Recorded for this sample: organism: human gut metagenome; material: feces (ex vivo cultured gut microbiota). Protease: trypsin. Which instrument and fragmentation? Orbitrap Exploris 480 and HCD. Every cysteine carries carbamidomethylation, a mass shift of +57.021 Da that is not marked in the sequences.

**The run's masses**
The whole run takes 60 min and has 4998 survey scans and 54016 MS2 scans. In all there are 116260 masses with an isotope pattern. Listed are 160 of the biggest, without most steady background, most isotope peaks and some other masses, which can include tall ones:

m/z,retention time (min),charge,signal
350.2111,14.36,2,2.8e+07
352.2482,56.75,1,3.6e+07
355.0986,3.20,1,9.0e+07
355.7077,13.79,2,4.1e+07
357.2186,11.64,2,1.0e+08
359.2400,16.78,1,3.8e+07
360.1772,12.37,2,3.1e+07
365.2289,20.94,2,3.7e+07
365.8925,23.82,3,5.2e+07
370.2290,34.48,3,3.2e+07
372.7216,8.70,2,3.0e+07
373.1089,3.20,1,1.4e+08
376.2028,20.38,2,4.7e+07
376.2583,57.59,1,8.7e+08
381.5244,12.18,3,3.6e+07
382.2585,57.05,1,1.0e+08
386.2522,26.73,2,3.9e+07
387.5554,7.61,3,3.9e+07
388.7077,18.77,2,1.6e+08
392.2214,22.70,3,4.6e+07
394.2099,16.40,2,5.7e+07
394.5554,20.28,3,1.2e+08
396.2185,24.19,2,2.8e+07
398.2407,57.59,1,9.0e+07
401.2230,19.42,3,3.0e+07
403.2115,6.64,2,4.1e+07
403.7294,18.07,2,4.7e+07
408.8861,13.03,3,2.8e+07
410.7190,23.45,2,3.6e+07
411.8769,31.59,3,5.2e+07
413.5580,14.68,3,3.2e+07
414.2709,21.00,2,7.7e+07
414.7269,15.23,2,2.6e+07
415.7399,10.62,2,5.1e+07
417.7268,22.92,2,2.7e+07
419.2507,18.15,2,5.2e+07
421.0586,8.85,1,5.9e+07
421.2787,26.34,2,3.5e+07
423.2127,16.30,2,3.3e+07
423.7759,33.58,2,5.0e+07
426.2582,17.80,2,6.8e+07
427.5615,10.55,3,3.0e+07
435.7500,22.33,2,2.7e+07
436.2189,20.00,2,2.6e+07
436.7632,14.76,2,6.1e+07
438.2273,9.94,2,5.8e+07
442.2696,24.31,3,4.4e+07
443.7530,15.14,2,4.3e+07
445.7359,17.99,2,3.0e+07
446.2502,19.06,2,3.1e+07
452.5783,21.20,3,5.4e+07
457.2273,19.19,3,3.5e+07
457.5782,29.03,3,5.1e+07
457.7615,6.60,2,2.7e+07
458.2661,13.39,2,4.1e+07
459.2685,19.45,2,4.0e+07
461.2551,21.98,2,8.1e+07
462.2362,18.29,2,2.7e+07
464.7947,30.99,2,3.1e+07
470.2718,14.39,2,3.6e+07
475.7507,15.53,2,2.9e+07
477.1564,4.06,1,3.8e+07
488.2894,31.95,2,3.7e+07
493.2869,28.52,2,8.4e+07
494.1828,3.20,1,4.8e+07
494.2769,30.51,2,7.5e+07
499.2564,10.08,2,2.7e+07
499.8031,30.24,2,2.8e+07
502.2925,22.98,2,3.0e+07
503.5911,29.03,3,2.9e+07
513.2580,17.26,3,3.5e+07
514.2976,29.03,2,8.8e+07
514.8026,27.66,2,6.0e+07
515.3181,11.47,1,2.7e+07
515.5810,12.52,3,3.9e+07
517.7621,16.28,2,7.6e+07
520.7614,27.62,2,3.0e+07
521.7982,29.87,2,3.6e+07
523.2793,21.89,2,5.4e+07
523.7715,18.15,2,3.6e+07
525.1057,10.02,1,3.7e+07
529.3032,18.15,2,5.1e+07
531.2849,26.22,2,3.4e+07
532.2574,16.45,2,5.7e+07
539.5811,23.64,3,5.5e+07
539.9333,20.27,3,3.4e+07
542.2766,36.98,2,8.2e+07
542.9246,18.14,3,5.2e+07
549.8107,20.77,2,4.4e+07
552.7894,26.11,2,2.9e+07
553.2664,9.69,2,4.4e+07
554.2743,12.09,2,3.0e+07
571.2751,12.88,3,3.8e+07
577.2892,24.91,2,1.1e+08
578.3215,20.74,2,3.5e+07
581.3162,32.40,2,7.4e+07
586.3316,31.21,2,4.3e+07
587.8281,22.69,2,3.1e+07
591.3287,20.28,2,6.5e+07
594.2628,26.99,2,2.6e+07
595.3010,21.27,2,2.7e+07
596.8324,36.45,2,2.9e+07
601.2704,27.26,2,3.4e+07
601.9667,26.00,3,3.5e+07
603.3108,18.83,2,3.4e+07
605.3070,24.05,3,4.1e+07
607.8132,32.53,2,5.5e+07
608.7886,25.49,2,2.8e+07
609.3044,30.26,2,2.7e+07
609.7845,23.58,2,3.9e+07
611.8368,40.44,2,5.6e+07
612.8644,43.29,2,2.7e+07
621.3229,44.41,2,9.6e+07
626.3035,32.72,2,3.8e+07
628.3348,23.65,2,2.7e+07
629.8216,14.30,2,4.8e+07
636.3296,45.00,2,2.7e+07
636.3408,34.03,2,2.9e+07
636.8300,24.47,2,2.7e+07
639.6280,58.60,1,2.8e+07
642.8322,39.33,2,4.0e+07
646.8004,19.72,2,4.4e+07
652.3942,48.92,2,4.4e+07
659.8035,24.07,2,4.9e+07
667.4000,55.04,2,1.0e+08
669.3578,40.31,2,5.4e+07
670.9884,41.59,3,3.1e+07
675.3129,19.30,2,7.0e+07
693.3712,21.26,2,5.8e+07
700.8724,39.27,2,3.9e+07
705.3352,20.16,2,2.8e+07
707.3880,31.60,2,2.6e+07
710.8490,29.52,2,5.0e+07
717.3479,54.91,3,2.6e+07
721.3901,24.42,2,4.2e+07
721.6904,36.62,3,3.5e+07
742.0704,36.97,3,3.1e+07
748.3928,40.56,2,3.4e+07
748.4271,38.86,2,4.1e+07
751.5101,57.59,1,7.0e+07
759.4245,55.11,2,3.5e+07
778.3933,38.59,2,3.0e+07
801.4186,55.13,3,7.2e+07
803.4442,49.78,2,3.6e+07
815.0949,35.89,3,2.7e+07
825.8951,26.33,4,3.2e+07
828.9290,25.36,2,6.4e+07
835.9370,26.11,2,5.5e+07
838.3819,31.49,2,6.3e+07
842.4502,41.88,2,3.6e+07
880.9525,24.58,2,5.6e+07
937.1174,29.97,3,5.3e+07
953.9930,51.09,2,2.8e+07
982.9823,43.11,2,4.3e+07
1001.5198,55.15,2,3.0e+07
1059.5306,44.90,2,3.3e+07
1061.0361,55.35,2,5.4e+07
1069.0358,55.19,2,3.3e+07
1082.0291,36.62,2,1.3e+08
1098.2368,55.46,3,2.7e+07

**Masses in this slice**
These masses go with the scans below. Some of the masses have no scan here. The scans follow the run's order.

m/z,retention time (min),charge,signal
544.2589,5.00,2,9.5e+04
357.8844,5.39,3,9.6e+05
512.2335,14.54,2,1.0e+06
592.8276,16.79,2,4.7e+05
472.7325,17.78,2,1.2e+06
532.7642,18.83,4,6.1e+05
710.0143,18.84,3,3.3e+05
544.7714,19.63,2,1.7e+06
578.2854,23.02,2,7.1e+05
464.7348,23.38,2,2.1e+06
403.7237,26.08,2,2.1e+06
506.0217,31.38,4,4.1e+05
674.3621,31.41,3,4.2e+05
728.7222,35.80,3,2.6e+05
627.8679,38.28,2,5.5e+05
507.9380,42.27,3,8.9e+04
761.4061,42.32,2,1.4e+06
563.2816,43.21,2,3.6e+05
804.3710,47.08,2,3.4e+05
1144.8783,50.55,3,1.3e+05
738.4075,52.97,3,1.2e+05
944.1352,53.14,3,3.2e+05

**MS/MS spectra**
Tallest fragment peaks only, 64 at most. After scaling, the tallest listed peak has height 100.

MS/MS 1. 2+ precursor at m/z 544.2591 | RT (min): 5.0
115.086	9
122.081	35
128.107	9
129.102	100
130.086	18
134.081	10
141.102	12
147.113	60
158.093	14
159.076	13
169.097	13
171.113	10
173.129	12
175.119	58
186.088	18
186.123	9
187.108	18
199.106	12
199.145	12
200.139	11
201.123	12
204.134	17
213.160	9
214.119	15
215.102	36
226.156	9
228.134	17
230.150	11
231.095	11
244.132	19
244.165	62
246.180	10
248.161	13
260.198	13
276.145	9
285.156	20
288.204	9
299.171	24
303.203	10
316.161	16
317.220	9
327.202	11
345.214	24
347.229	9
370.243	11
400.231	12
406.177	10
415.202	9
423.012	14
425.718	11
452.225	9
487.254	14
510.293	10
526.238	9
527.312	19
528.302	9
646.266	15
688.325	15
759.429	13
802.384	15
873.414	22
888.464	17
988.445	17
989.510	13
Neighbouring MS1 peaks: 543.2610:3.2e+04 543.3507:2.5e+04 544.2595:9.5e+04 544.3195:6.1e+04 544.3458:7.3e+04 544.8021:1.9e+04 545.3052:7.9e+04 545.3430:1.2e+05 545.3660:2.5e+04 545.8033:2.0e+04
Peak annotations:
* 175.119 = y1 +R
* 400.231 = y3 +PQ
* 487.254 = y4 +S
* 688.325 = y6 +SN
* 802.384 = y7 +N
* 873.414 = y8 +A
* 988.445 = y9 +D
* 215.102 = b2 +VD
* 158.093 = y1-17
* 187.108 = a2
Shortlist:
  VDANSNSPQR (prob. 95%)

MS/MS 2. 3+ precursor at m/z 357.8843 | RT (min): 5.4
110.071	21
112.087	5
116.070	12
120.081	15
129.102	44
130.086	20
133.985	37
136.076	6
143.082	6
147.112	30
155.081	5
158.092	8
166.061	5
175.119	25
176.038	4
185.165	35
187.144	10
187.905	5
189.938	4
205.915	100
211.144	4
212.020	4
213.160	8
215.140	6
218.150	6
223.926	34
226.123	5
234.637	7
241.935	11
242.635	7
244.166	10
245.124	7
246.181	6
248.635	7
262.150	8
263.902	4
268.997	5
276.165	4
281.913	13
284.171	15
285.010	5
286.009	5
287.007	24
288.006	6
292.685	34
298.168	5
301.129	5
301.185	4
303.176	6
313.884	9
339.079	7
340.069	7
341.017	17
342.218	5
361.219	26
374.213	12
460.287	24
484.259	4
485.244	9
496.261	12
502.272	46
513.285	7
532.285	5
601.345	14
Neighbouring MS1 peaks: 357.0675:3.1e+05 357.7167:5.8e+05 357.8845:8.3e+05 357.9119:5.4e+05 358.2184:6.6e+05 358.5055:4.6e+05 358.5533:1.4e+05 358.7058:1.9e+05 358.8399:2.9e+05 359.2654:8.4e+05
Peak annotations:
* 175.119 = y1 +R
* 262.150 = y2 +S
* 361.219 = y3 +V
* 460.287 = y4 +V
* 513.285 = b4
* 158.092 = y1-17
* 245.124 = y2-17
* 496.261 = b4-17
* 248.635 = b4-17^2
* 298.168 = b5-17^2
* 112.087 = imm R-17
Shortlist:
  KRNNVVVSR (prob. 90%)

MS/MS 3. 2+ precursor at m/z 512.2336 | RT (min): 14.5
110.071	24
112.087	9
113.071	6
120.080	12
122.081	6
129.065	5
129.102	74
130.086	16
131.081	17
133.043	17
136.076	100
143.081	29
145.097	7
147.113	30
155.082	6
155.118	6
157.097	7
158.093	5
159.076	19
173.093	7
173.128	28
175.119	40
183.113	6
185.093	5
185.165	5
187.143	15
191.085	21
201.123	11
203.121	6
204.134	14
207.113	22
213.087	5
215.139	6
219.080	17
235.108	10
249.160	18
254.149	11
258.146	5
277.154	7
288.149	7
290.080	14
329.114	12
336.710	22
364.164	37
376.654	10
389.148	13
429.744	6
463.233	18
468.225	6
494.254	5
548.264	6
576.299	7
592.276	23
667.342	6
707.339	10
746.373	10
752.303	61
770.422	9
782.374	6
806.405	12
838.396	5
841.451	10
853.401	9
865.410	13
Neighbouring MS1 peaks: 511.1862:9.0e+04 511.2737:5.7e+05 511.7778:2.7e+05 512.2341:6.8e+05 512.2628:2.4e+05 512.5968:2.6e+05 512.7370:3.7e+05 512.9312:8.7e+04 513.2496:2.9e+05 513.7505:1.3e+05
Peak annotations:
* 147.113 = y1 +K
* 204.134 = y2 +G
* 364.164 = y3 +C
* 463.233 = y4 +V
* 592.276 = y5 +E
* 752.303 = y6 +C
* 376.654 = y6^2
* 159.076 = b2 +AS
* 129.102 = y1-18
* 130.086 = y1-17
* 254.149 = b3-18
* 131.081 = a2
* 389.148 = internal-CEV
* 133.043 = imm C(cam)
Shortlist:
  ASICEVCGK (prob. 99%)

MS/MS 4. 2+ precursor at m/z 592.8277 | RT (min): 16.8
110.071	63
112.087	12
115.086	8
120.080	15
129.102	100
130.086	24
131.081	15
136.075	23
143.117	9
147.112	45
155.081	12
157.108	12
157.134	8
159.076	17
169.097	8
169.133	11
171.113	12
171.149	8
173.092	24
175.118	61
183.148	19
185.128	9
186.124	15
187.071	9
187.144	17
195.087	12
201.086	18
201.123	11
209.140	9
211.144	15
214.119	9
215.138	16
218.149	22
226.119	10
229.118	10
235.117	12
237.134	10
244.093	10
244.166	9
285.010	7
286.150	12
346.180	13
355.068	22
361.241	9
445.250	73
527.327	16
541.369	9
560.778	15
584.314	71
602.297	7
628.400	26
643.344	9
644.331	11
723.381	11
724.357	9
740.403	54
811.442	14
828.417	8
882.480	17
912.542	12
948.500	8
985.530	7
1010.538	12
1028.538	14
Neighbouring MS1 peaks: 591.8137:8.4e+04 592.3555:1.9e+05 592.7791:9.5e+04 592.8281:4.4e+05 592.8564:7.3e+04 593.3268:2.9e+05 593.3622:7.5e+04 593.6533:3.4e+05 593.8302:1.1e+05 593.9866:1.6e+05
Peak annotations:
* 175.118 = y1 +R
* 445.250 = y4 +AAQ
* 1028.538 = y9
* 740.403 = b6
* 811.442 = b7 +A
* 882.480 = b8 +A
* 1010.538 = b9 +Q
* 157.108 = y1-18
* 286.150 = y2-17
* 723.381 = b6-17
* 584.314 = prec-17^2
* 112.087 = imm R-17
Shortlist:
  RNQILDAAQR (prob. 99%)

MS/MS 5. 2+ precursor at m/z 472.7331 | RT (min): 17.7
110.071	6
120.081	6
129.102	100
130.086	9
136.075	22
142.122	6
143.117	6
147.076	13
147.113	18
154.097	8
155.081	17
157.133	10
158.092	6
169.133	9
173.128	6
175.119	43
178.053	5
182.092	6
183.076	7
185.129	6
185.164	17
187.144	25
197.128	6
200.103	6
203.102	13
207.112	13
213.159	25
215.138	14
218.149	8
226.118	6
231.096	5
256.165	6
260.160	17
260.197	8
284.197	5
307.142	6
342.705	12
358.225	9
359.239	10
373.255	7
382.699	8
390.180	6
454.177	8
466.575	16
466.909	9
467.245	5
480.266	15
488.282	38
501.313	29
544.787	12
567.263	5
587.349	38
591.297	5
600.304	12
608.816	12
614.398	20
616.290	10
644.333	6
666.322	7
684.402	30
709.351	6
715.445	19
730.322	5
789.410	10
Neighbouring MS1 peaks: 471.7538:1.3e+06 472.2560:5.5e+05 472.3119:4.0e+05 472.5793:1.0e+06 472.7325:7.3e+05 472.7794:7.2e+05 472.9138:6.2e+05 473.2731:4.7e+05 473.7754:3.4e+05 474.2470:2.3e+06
Peak annotations:
* 147.113 = y1 +K
* 307.142 = y2 +C
* 454.177 = y3 +M(ox)
* 567.263 = y4 +I
* 730.322 = y5 +Y
* 215.138 = b2 +IT
* 129.102 = y1-18
* 130.086 = y1-17
* 390.180 = y3-64
* 666.322 = y5-64
* 197.128 = b2-18
* 187.144 = a2
* 136.075 = imm Y
Shortlist:
  ITYIM(ox)CK (prob. 90%)
Likely co-fragmented peptide: GSNPVDVVR [z=2] - y1 175.119, y3 373.255, y4 488.282, y5 587.349, y6 684.402

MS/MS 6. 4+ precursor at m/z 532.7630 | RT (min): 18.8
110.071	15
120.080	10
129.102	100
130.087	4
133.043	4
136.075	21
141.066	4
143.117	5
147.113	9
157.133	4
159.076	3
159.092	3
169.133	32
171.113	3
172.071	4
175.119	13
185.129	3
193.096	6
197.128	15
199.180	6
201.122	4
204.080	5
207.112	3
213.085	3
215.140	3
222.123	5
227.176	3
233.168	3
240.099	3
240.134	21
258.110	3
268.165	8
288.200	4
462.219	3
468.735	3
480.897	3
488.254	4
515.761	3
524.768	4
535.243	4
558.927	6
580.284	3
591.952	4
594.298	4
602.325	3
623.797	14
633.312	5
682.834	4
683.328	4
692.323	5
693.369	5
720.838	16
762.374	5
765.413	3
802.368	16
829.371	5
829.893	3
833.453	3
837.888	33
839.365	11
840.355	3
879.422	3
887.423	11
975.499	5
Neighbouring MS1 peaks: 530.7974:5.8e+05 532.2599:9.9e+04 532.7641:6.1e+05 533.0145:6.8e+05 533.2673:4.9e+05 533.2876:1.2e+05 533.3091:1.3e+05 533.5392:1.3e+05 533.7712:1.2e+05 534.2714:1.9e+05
Peak annotations:
* 175.119 = y1 +R
* 515.761 = y8^2
* 580.284 = y9^2 +E
* 623.797 = y10^2 +S
* 692.323 = y11^2 +H
* 720.838 = y12^2 +G
* 480.897 = y12^3
* 802.368 = y13^2 +Y
* 535.243 = y13^3
* 837.888 = y14^2 +A
* 558.927 = y14^3
* 887.423 = y15^2 +V
* 591.952 = y15^3
* 683.328 = y11-18^2
* 829.371 = y14-17^2
* 240.134 = b2-18
* 268.165 = internal-PVA
* 110.071 = imm H
* 136.075 = imm Y
* 159.092 = imm W
Shortlist:
  EKPVAYGHSEEAWAQNRR (prob. 99%)

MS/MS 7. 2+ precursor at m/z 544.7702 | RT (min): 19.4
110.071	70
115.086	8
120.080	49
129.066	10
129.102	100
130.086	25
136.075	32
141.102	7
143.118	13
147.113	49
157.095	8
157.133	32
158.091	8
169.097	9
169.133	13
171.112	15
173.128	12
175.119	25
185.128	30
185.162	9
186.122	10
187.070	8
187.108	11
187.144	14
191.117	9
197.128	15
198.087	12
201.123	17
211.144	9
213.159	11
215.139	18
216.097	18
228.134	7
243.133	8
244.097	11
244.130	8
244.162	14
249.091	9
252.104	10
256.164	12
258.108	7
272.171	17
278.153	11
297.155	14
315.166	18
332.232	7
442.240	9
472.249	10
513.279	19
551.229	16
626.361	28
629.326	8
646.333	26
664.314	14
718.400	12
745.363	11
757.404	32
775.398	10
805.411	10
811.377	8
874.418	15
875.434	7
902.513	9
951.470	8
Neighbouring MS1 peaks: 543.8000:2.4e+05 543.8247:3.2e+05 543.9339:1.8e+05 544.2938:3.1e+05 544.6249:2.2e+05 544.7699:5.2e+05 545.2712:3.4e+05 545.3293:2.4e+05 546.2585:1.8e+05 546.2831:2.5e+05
Peak annotations:
* 175.119 = y1 +R
* 272.171 = y2 +P
* 472.249 = y4 +AE
* 745.363 = y6 +CI
* 874.418 = y7 +E
* 215.139 = b2 +LT
* 158.091 = y1-17
* 197.128 = b2-18
* 187.144 = a2
Shortlist:
  LTECIAEPR (prob. 90%)

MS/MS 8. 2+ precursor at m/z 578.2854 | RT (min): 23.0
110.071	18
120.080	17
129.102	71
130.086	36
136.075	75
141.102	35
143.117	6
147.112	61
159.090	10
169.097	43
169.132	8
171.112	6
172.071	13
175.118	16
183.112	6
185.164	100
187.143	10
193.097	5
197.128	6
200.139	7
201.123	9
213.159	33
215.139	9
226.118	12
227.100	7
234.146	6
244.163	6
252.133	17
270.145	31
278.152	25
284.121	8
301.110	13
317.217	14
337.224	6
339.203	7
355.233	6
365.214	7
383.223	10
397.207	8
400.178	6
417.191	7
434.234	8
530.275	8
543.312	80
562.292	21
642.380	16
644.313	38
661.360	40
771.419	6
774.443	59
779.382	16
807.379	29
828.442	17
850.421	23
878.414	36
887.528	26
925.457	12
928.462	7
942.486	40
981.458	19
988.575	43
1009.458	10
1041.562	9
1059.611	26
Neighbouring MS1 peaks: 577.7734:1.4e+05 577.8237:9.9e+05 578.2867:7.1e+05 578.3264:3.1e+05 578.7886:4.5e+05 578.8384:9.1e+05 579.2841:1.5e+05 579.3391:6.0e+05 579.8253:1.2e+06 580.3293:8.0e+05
Peak annotations:
* 147.112 = y1 +K
* 278.152 = y2 +M
* 417.191 = b3 +RME
* 530.275 = b4 +I
* 644.313 = b5 +N
* 807.379 = b6 +Y
* 878.414 = b7 +A
* 1009.458 = b8 +M
* 129.102 = y1-18
* 130.086 = y1-17
* 981.458 = y8-18
* 779.382 = a6
* 850.421 = a7
* 136.075 = imm Y
Shortlist:
  RMEINYAMK (prob. 90%)
Likely co-fragmented peptide: IVNGEVPEGLK [z=2] - b2 213.159, y3 317.217, y5 543.312, y6 642.380, y7 771.419, y8 828.442, y9 942.486

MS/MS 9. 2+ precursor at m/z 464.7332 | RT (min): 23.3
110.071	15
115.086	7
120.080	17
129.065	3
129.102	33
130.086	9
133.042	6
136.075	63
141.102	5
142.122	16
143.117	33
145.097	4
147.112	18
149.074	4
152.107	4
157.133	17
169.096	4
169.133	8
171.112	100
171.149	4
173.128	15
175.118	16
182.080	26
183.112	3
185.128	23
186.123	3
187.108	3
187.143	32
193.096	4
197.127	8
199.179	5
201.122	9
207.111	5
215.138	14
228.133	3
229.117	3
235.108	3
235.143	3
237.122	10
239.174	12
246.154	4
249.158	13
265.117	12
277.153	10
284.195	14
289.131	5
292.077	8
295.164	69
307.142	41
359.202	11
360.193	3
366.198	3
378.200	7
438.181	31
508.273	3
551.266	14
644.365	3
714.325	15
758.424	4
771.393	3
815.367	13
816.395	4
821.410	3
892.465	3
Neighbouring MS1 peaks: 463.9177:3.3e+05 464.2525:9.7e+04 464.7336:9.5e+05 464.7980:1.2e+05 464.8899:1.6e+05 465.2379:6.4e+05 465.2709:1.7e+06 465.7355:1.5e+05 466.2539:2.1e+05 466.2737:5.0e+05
Relative to scan 5, the neutral mass is about 16.00 Da lighter. Recurring here: that scan's b2, y1 and y2. Moved by the same mass: that scan's y3 to 438.181, y4 to 551.266, y5 to 714.325.
Peak annotations:
* 147.112 = y1 +K
* 307.142 = y2 +C
* 438.181 = y3 +M
* 551.266 = y4 +I
* 714.325 = y5 +Y
* 815.367 = y6 +T
* 215.138 = b2 +IT
* 378.200 = b3 +Y
* 129.102 = y1-18
* 130.086 = y1-17
* 289.131 = y2-18
* 197.127 = b2-18
* 360.193 = b3-18
* 187.143 = a2
* 133.042 = imm C(cam)
* 136.075 = imm Y
Shortlist:
  ITYIMCK (prob. 99%)

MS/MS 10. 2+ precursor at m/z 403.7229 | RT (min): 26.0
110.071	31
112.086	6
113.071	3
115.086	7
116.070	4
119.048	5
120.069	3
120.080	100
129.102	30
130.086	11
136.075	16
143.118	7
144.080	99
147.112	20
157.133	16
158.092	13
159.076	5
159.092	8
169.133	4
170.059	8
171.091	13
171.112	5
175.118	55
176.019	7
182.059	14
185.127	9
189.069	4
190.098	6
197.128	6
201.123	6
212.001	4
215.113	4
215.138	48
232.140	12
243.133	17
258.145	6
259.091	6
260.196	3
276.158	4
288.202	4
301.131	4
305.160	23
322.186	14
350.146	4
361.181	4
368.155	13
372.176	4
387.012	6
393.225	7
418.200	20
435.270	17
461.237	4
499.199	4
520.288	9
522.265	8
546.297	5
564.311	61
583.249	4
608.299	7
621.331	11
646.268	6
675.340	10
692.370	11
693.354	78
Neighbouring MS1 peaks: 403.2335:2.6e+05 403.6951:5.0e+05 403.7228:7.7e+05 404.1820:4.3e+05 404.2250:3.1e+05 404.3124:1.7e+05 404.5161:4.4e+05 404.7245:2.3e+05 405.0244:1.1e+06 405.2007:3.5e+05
Peak annotations:
* 147.112 = y1 +K
* 564.311 = y5
* 693.354 = y6 +E
* 243.133 = b2 +IE
* 129.102 = y1-18
* 130.086 = y1-17
* 675.340 = y6-18
* 215.138 = a2
* 120.080 = imm F
Shortlist:
  IEGFVNK (prob. 40%)
  LEVFGNK (prob. 25%)
More than one sequence is compatible with the scan.

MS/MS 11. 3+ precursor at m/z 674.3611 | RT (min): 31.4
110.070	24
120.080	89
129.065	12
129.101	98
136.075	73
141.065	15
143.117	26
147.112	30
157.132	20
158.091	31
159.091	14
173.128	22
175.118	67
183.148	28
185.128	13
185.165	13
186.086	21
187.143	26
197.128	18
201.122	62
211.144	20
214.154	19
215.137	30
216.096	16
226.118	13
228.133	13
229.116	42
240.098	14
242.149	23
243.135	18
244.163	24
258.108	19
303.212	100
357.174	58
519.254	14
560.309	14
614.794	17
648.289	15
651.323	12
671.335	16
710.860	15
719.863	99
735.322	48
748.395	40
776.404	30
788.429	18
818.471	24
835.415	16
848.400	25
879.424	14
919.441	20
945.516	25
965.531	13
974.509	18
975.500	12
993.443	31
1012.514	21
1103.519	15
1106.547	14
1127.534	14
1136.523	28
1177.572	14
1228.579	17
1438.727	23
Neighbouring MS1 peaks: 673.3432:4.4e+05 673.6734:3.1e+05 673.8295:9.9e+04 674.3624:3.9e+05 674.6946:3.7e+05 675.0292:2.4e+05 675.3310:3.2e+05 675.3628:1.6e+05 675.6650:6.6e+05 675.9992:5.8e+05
Peak annotations:
* 175.118 = y1 +R
* 303.212 = y2 +K
* 560.309 = y5 +AAD
* 1012.514 = y9
* 1127.534 = y10 +D
* 1228.579 = y11 +T
* 614.794 = y11^2
* 671.335 = y12^2 +L
* 1438.727 = y13 +P
* 719.863 = y13^2
* 776.404 = y14^2 +L
* 229.116 = b2 +VE
* 357.174 = b3 +Q
* 158.091 = y1-17
* 710.860 = y13-18^2
* 201.122 = a2
* 258.108 = internal-DAA
* 110.070 = imm H
Shortlist:
  VEQILPLTDSHLDAADKR (prob. 99%)

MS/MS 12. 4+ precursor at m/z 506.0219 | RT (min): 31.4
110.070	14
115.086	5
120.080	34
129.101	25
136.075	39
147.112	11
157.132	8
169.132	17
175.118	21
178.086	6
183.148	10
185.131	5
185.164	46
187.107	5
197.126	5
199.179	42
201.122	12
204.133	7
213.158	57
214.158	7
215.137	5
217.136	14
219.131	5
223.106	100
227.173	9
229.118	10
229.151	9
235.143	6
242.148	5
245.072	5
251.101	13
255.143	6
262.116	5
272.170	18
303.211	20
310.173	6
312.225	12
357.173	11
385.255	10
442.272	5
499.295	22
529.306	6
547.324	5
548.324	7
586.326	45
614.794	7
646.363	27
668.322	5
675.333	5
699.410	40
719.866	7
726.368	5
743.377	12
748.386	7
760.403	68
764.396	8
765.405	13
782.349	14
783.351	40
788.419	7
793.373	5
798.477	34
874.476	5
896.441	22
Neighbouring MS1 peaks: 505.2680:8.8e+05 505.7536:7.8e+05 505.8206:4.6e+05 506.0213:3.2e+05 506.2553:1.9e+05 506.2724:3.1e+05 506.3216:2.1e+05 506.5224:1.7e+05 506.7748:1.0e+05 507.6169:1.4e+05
Same neutral mass as scan 11, in a different charge state and at about the same time. Recurring here: that scan's b2, b3, y1, y2, y11^2 and y13^2.
Peak annotations:
* 175.118 = y1 +R
* 303.211 = y2 +K
* 675.333 = y6
* 788.419 = y7 +L
* 614.794 = y11^2
* 719.866 = y13^2 +PL
* 229.118 = b2 +VE
* 357.173 = b3 +Q
* 201.122 = a2
* 110.070 = imm H
Shortlist:
  VEQILPLTDSHLDAADKR (prob. 90%)

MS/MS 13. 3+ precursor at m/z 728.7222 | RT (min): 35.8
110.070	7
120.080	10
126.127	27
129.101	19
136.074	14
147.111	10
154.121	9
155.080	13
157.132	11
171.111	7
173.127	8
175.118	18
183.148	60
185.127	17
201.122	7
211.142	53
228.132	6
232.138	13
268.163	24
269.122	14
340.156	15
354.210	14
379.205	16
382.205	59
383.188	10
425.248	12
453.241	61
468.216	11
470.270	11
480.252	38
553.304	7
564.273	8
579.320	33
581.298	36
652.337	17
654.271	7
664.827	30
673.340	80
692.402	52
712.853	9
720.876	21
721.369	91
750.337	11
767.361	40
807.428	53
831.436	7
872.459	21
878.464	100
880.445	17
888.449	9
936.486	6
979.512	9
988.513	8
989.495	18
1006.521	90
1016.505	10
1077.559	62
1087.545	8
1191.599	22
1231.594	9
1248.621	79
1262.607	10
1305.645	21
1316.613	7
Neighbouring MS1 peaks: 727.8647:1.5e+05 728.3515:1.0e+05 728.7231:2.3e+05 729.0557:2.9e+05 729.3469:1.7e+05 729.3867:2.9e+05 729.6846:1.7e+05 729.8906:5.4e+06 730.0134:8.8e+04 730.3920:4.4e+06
Peak annotations:
* 147.111 = y1 +K
* 1262.607 = y12
* 185.127 = b2 +IA
* 129.101 = y1-18
* 878.464 = y17-18^2
* 157.132 = a2
Shortlist:
  IAEPLLGEVGSDATVVNEDKK (prob. 60%)

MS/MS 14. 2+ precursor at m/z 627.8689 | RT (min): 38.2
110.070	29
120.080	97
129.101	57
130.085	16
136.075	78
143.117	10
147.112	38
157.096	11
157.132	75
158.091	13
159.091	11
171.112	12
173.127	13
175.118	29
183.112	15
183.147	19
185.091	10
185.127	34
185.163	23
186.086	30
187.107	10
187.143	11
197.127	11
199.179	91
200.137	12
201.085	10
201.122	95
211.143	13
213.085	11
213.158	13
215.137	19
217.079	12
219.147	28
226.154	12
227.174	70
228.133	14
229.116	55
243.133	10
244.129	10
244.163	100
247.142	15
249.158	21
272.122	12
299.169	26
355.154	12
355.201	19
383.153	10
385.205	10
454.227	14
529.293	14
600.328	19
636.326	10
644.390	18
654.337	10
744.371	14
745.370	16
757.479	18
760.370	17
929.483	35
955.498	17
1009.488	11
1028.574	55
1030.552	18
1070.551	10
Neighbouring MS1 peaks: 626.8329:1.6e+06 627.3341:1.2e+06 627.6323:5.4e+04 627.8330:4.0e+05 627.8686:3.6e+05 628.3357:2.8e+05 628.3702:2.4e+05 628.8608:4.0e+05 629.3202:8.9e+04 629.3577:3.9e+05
Peak annotations:
* 147.112 = y1 +K
* 244.163 = y2 +P
* 529.293 = y5 +GVE
* 600.328 = y6 +A
* 929.483 = y9 +SEL
* 227.174 = b2 +LL
* 129.101 = y1-18
* 130.085 = y1-17
* 226.154 = y2-18
* 199.179 = a2
* 228.133 = internal-AGV
Shortlist:
  LLVSELAGVEPK (prob. 99%)

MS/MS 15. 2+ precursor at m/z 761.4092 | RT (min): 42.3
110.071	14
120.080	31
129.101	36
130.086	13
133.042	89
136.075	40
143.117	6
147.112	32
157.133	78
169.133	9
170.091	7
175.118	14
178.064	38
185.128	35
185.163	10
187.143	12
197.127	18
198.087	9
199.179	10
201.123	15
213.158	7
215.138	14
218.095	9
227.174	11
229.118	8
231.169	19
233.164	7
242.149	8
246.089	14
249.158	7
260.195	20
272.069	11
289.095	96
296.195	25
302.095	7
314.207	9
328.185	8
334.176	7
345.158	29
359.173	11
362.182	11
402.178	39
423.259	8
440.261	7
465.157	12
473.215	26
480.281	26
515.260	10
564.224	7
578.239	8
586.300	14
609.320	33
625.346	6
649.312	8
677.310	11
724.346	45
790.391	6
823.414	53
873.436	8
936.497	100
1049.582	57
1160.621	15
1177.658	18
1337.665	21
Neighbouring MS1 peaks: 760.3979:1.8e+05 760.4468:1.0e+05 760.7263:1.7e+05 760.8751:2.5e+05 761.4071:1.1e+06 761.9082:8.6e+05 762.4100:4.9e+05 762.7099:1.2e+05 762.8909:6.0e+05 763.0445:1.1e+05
Peak annotations:
* 147.112 = y1 +K
* 260.195 = y2 +I
* 423.259 = y3 +Y
* 480.281 = y4 +G
* 609.320 = y5 +E
* 724.346 = y6 +D
* 823.414 = y7 +V
* 936.497 = y8 +L
* 1049.582 = y9 +I
* 1337.665 = y11 +CQ
* 185.128 = b2 +AI
* 345.158 = b3 +C
* 473.215 = b4 +Q
* 586.300 = b5 +I
* 129.101 = y1-18
* 130.086 = y1-17
* 1160.621 = y10-17
* 157.133 = a2
* 185.163 = internal-LV-28
* 199.179 = internal-IL-28
* 213.158 = internal-LV
* 227.174 = internal-IL
* 242.149 = internal-QI
* 289.095 = internal-CQ
* 302.095 = internal-DEG
* 328.185 = internal-LVD
* 334.176 = internal-GYI
* 402.178 = internal-ICQ
* 465.157 = internal-DEGY
* 515.260 = internal-ICQI
* 133.042 = imm C(cam)
* 136.075 = imm Y
Shortlist:
  AICQILVDEGYIK (prob. 90%)

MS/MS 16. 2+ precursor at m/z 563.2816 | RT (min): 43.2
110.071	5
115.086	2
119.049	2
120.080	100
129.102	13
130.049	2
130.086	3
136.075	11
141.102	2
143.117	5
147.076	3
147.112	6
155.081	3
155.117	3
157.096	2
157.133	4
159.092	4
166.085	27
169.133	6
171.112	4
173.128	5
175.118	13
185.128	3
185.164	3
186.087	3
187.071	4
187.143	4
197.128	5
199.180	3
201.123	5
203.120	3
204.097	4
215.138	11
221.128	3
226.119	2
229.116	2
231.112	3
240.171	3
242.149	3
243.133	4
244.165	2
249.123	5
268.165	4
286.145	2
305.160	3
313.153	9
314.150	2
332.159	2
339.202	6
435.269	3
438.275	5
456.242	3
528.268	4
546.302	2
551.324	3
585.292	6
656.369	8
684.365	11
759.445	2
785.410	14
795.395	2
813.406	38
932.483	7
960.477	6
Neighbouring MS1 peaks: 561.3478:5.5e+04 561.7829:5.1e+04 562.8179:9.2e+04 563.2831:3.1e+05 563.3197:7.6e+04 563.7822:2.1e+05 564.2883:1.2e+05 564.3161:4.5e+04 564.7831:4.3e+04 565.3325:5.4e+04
Peak annotations:
* 166.085 = y1 +F
* 313.153 = y2 +F
* 528.268 = b4
* 585.292 = b5 +G
* 684.365 = b6 +V
* 813.406 = b7 +E
* 960.477 = b8 +F
* 795.395 = b7-18
* 656.369 = a6
* 785.410 = a7
* 932.483 = a8
* 129.102 = internal-GV-28
* 157.096 = internal-GV
* 187.071 = internal-EG
* 201.123 = internal-VE-28
* 215.138 = internal-IE-28
* 229.116 = internal-VE
* 243.133 = internal-IE
* 120.080 = imm F
Shortlist:
  ERIEGVEFF (prob. 98%)

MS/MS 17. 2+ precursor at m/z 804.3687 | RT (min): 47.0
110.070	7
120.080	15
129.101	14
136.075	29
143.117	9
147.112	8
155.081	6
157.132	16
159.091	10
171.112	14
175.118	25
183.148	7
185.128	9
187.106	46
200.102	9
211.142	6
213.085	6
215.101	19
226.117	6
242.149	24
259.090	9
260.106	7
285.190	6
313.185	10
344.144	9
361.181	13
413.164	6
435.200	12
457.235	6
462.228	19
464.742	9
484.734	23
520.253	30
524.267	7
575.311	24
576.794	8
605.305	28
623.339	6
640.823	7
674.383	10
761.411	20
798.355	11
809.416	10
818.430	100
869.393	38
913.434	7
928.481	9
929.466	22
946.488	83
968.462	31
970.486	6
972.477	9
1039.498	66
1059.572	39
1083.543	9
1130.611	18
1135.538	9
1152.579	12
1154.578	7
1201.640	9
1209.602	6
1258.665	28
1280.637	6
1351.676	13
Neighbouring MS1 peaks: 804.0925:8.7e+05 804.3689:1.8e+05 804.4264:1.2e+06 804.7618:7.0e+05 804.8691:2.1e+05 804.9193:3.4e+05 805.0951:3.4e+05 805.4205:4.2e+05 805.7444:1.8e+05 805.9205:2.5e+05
Peak annotations:
* 147.112 = y1 +K
* 524.267 = y4 +DYV
* 623.339 = y5 +V
* 809.416 = y6 +W
* 972.477 = y7 +Y
* 1135.538 = y8 +Y
* 215.101 = b2 +DV
* 344.144 = b3 +E
* 129.101 = y1-18
* 187.106 = a2
* 136.075 = imm Y
* 159.091 = imm W
Shortlist:
  DVEEYYWVDYVK (prob. 90%)
Likely co-fragmented peptide: KDVNPDEAVAIGAAIQGSVLTGER [z=3] - y1 175.118, y3 361.181, b4 457.235, y4 462.228, y5 575.311, y6 674.383, y7 761.411, b7 798.355, y8 818.430, b8 869.393, y9 946.488, b9 968.462, b10 1039.498, y10 1059.572, y11 1130.611, b11 1152.579, y12 1201.640, b12 1209.602, y13 1258.665, b13 1280.637, b14 1351.676

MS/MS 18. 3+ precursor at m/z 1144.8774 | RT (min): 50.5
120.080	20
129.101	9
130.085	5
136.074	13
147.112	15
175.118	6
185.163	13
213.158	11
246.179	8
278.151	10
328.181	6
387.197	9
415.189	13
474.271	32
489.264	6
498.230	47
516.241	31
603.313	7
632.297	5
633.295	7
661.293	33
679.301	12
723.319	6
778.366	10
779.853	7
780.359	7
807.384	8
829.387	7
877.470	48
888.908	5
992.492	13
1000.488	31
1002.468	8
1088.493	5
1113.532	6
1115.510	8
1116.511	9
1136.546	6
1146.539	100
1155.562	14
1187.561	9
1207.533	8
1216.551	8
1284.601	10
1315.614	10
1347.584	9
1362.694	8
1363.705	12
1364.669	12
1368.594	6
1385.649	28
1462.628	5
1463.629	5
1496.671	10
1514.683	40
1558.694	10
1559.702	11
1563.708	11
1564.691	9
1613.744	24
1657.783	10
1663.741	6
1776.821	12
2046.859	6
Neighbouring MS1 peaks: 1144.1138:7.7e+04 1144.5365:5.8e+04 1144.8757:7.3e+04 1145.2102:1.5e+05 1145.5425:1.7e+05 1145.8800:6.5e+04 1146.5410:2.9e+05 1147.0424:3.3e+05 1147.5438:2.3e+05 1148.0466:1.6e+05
Peak annotations:
* 147.112 = y1 +K
* 278.151 = y2 +M
* 474.271 = y4 +PV
* 603.313 = y5 +E
* 1000.488 = y8 +PNW
* 1115.510 = y9 +D
* 1216.551 = y10 +T
* 1347.584 = y11 +M
* 1462.628 = y12 +D
* 213.158 = b2 +IV
* 328.181 = b3 +D
* 1088.493 = b10
* 1187.561 = b11 +V
* 1315.614 = b12 +Q
* 1558.694 = b15 +AGD
* 779.853 = b15^2
* 1657.783 = b16 +V
* 829.387 = b16^2
* 129.101 = y1-18
* 130.085 = y1-17
* 185.163 = a2
* 780.359 = b15^2+i
* 1116.511 = y9+i
* 1463.629 = y12+i
* 1559.702 = b15+i
Shortlist:
  IVDSAAEMDRVQAGDVLVTDMTDPNWEPVMK (prob. 99%)

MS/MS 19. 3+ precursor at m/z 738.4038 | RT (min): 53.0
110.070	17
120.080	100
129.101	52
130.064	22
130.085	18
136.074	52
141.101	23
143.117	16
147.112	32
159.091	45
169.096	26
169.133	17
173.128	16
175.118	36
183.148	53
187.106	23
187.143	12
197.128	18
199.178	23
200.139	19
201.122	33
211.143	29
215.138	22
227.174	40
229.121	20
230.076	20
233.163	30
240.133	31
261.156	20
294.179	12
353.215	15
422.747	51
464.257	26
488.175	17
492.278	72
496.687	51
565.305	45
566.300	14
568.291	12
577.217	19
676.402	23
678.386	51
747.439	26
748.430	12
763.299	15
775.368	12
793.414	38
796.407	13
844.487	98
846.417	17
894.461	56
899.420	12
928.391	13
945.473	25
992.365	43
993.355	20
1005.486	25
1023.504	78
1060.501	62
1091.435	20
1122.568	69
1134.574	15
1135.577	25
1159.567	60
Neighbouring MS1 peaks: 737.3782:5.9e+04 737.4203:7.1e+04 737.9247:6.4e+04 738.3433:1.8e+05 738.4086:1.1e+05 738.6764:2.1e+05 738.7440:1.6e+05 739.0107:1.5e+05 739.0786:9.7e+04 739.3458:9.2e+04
Peak annotations:
* 147.112 = y1 +K
* 294.179 = y2 +F
* 492.278 = y4 +PT
* 676.402 = y6 +AL
* 747.439 = y7 +A
* 844.487 = y8 +P
* 422.747 = y8^2
* 261.156 = b2 +LF
* 775.368 = b6
* 846.417 = b7 +A
* 945.473 = b8 +V
* 1060.501 = b9 +D
* 1159.567 = b10 +V
* 129.101 = y1-18
* 130.085 = y1-17
* 233.163 = a2
* 240.133 = internal-PAA
* 353.215 = internal-IPAA
* 110.070 = imm H
* 120.080 = imm F
Shortlist:
  LFFETHAVDVPIPAALPTFK (prob. 99%)
Likely co-fragmented peptide: M(ox)KDDAWNDVVETDLTAAFR [z=3] - y1 175.118, y4 464.257, y5 565.305, y6 678.386, b6 763.299, y7 793.414, y8 894.461, b8 992.365, y9 1023.504, b9 1091.435, y10 1122.568

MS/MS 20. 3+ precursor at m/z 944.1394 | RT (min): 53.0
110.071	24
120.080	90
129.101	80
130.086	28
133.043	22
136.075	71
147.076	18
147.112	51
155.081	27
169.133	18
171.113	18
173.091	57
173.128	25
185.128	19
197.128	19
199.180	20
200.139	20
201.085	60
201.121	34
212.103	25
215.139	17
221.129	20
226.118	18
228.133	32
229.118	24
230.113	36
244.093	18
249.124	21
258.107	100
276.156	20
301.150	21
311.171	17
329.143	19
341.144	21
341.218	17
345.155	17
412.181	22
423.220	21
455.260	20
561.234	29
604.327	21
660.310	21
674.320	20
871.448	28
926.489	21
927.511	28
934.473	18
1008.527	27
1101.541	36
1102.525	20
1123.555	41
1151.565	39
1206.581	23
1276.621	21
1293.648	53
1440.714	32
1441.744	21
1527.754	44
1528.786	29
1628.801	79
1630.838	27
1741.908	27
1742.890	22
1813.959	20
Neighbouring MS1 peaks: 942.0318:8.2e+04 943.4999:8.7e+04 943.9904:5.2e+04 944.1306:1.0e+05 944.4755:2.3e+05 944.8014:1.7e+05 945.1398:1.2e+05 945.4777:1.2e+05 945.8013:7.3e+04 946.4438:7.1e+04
Peak annotations:
* 147.112 = y1 +K
* 276.156 = y2 +E
* 423.220 = y3 +F
* 1008.527 = y8
* 1123.555 = y9 +D
* 1293.648 = y11 +GI
* 1440.714 = y12 +F
* 1527.754 = y13 +S
* 1628.801 = y14 +T
* 1741.908 = y15 +I
* 871.448 = y15^2
* 1151.565 = y20^2
* 201.085 = b2 +AE
* 258.107 = b3 +G
* 329.143 = b4 +A
* 129.101 = y1-18
* 130.086 = y1-17
* 1276.621 = y11-17
* 412.181 = b5-18
* 173.091 = a2
* 230.113 = a3
* 301.150 = a4
* 171.113 = internal-GI
* 173.128 = internal-TV-28
* 185.128 = internal-LA
* 197.128 = internal-IT-18
* 201.121 = internal-TV
* 215.139 = internal-IT
* 229.118 = internal-ID
* 345.155 = internal-CLA
* 120.080 = imm F
* 133.043 = imm C(cam)
Shortlist:
  AEGATVTDCLAITSFGIDETNKLFEK (prob. 90%)

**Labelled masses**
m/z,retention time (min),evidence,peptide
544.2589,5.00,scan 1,VDANSNSPQR
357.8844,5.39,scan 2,KRNNVVVSR
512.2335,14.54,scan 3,ASICEVCGK
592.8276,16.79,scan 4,RNQILDAAQR
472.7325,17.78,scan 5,ITYIM(ox)CK
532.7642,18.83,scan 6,EKPVAYGHSEEAWAQNRR
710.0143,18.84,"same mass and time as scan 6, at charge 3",EKPVAYGHSEEAWAQNRR
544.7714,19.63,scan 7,LTECIAEPR
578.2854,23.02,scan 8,RMEINYAMK
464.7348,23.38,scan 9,ITYIMCK
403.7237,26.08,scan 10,IEGFVNK (only a guess)
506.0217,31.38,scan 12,VEQILPLTDSHLDAADKR
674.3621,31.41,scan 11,VEQILPLTDSHLDAADKR
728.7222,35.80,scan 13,IAEPLLGEVGSDATVVNEDKK (uncertain)
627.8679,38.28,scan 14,LLVSELAGVEPK
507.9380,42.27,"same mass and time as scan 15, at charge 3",AICQILVDEGYIK
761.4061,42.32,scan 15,AICQILVDEGYIK
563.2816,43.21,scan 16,ERIEGVEFF
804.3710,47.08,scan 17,DVEEYYWVDYVK
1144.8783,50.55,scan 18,IVDSAAEMDRVQAGDVLVTDMTDPNWEPVMK
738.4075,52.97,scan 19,LFFETHAVDVPIPAALPTFK
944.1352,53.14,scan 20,AEGATVTDCLAITSFGIDETNKLFEK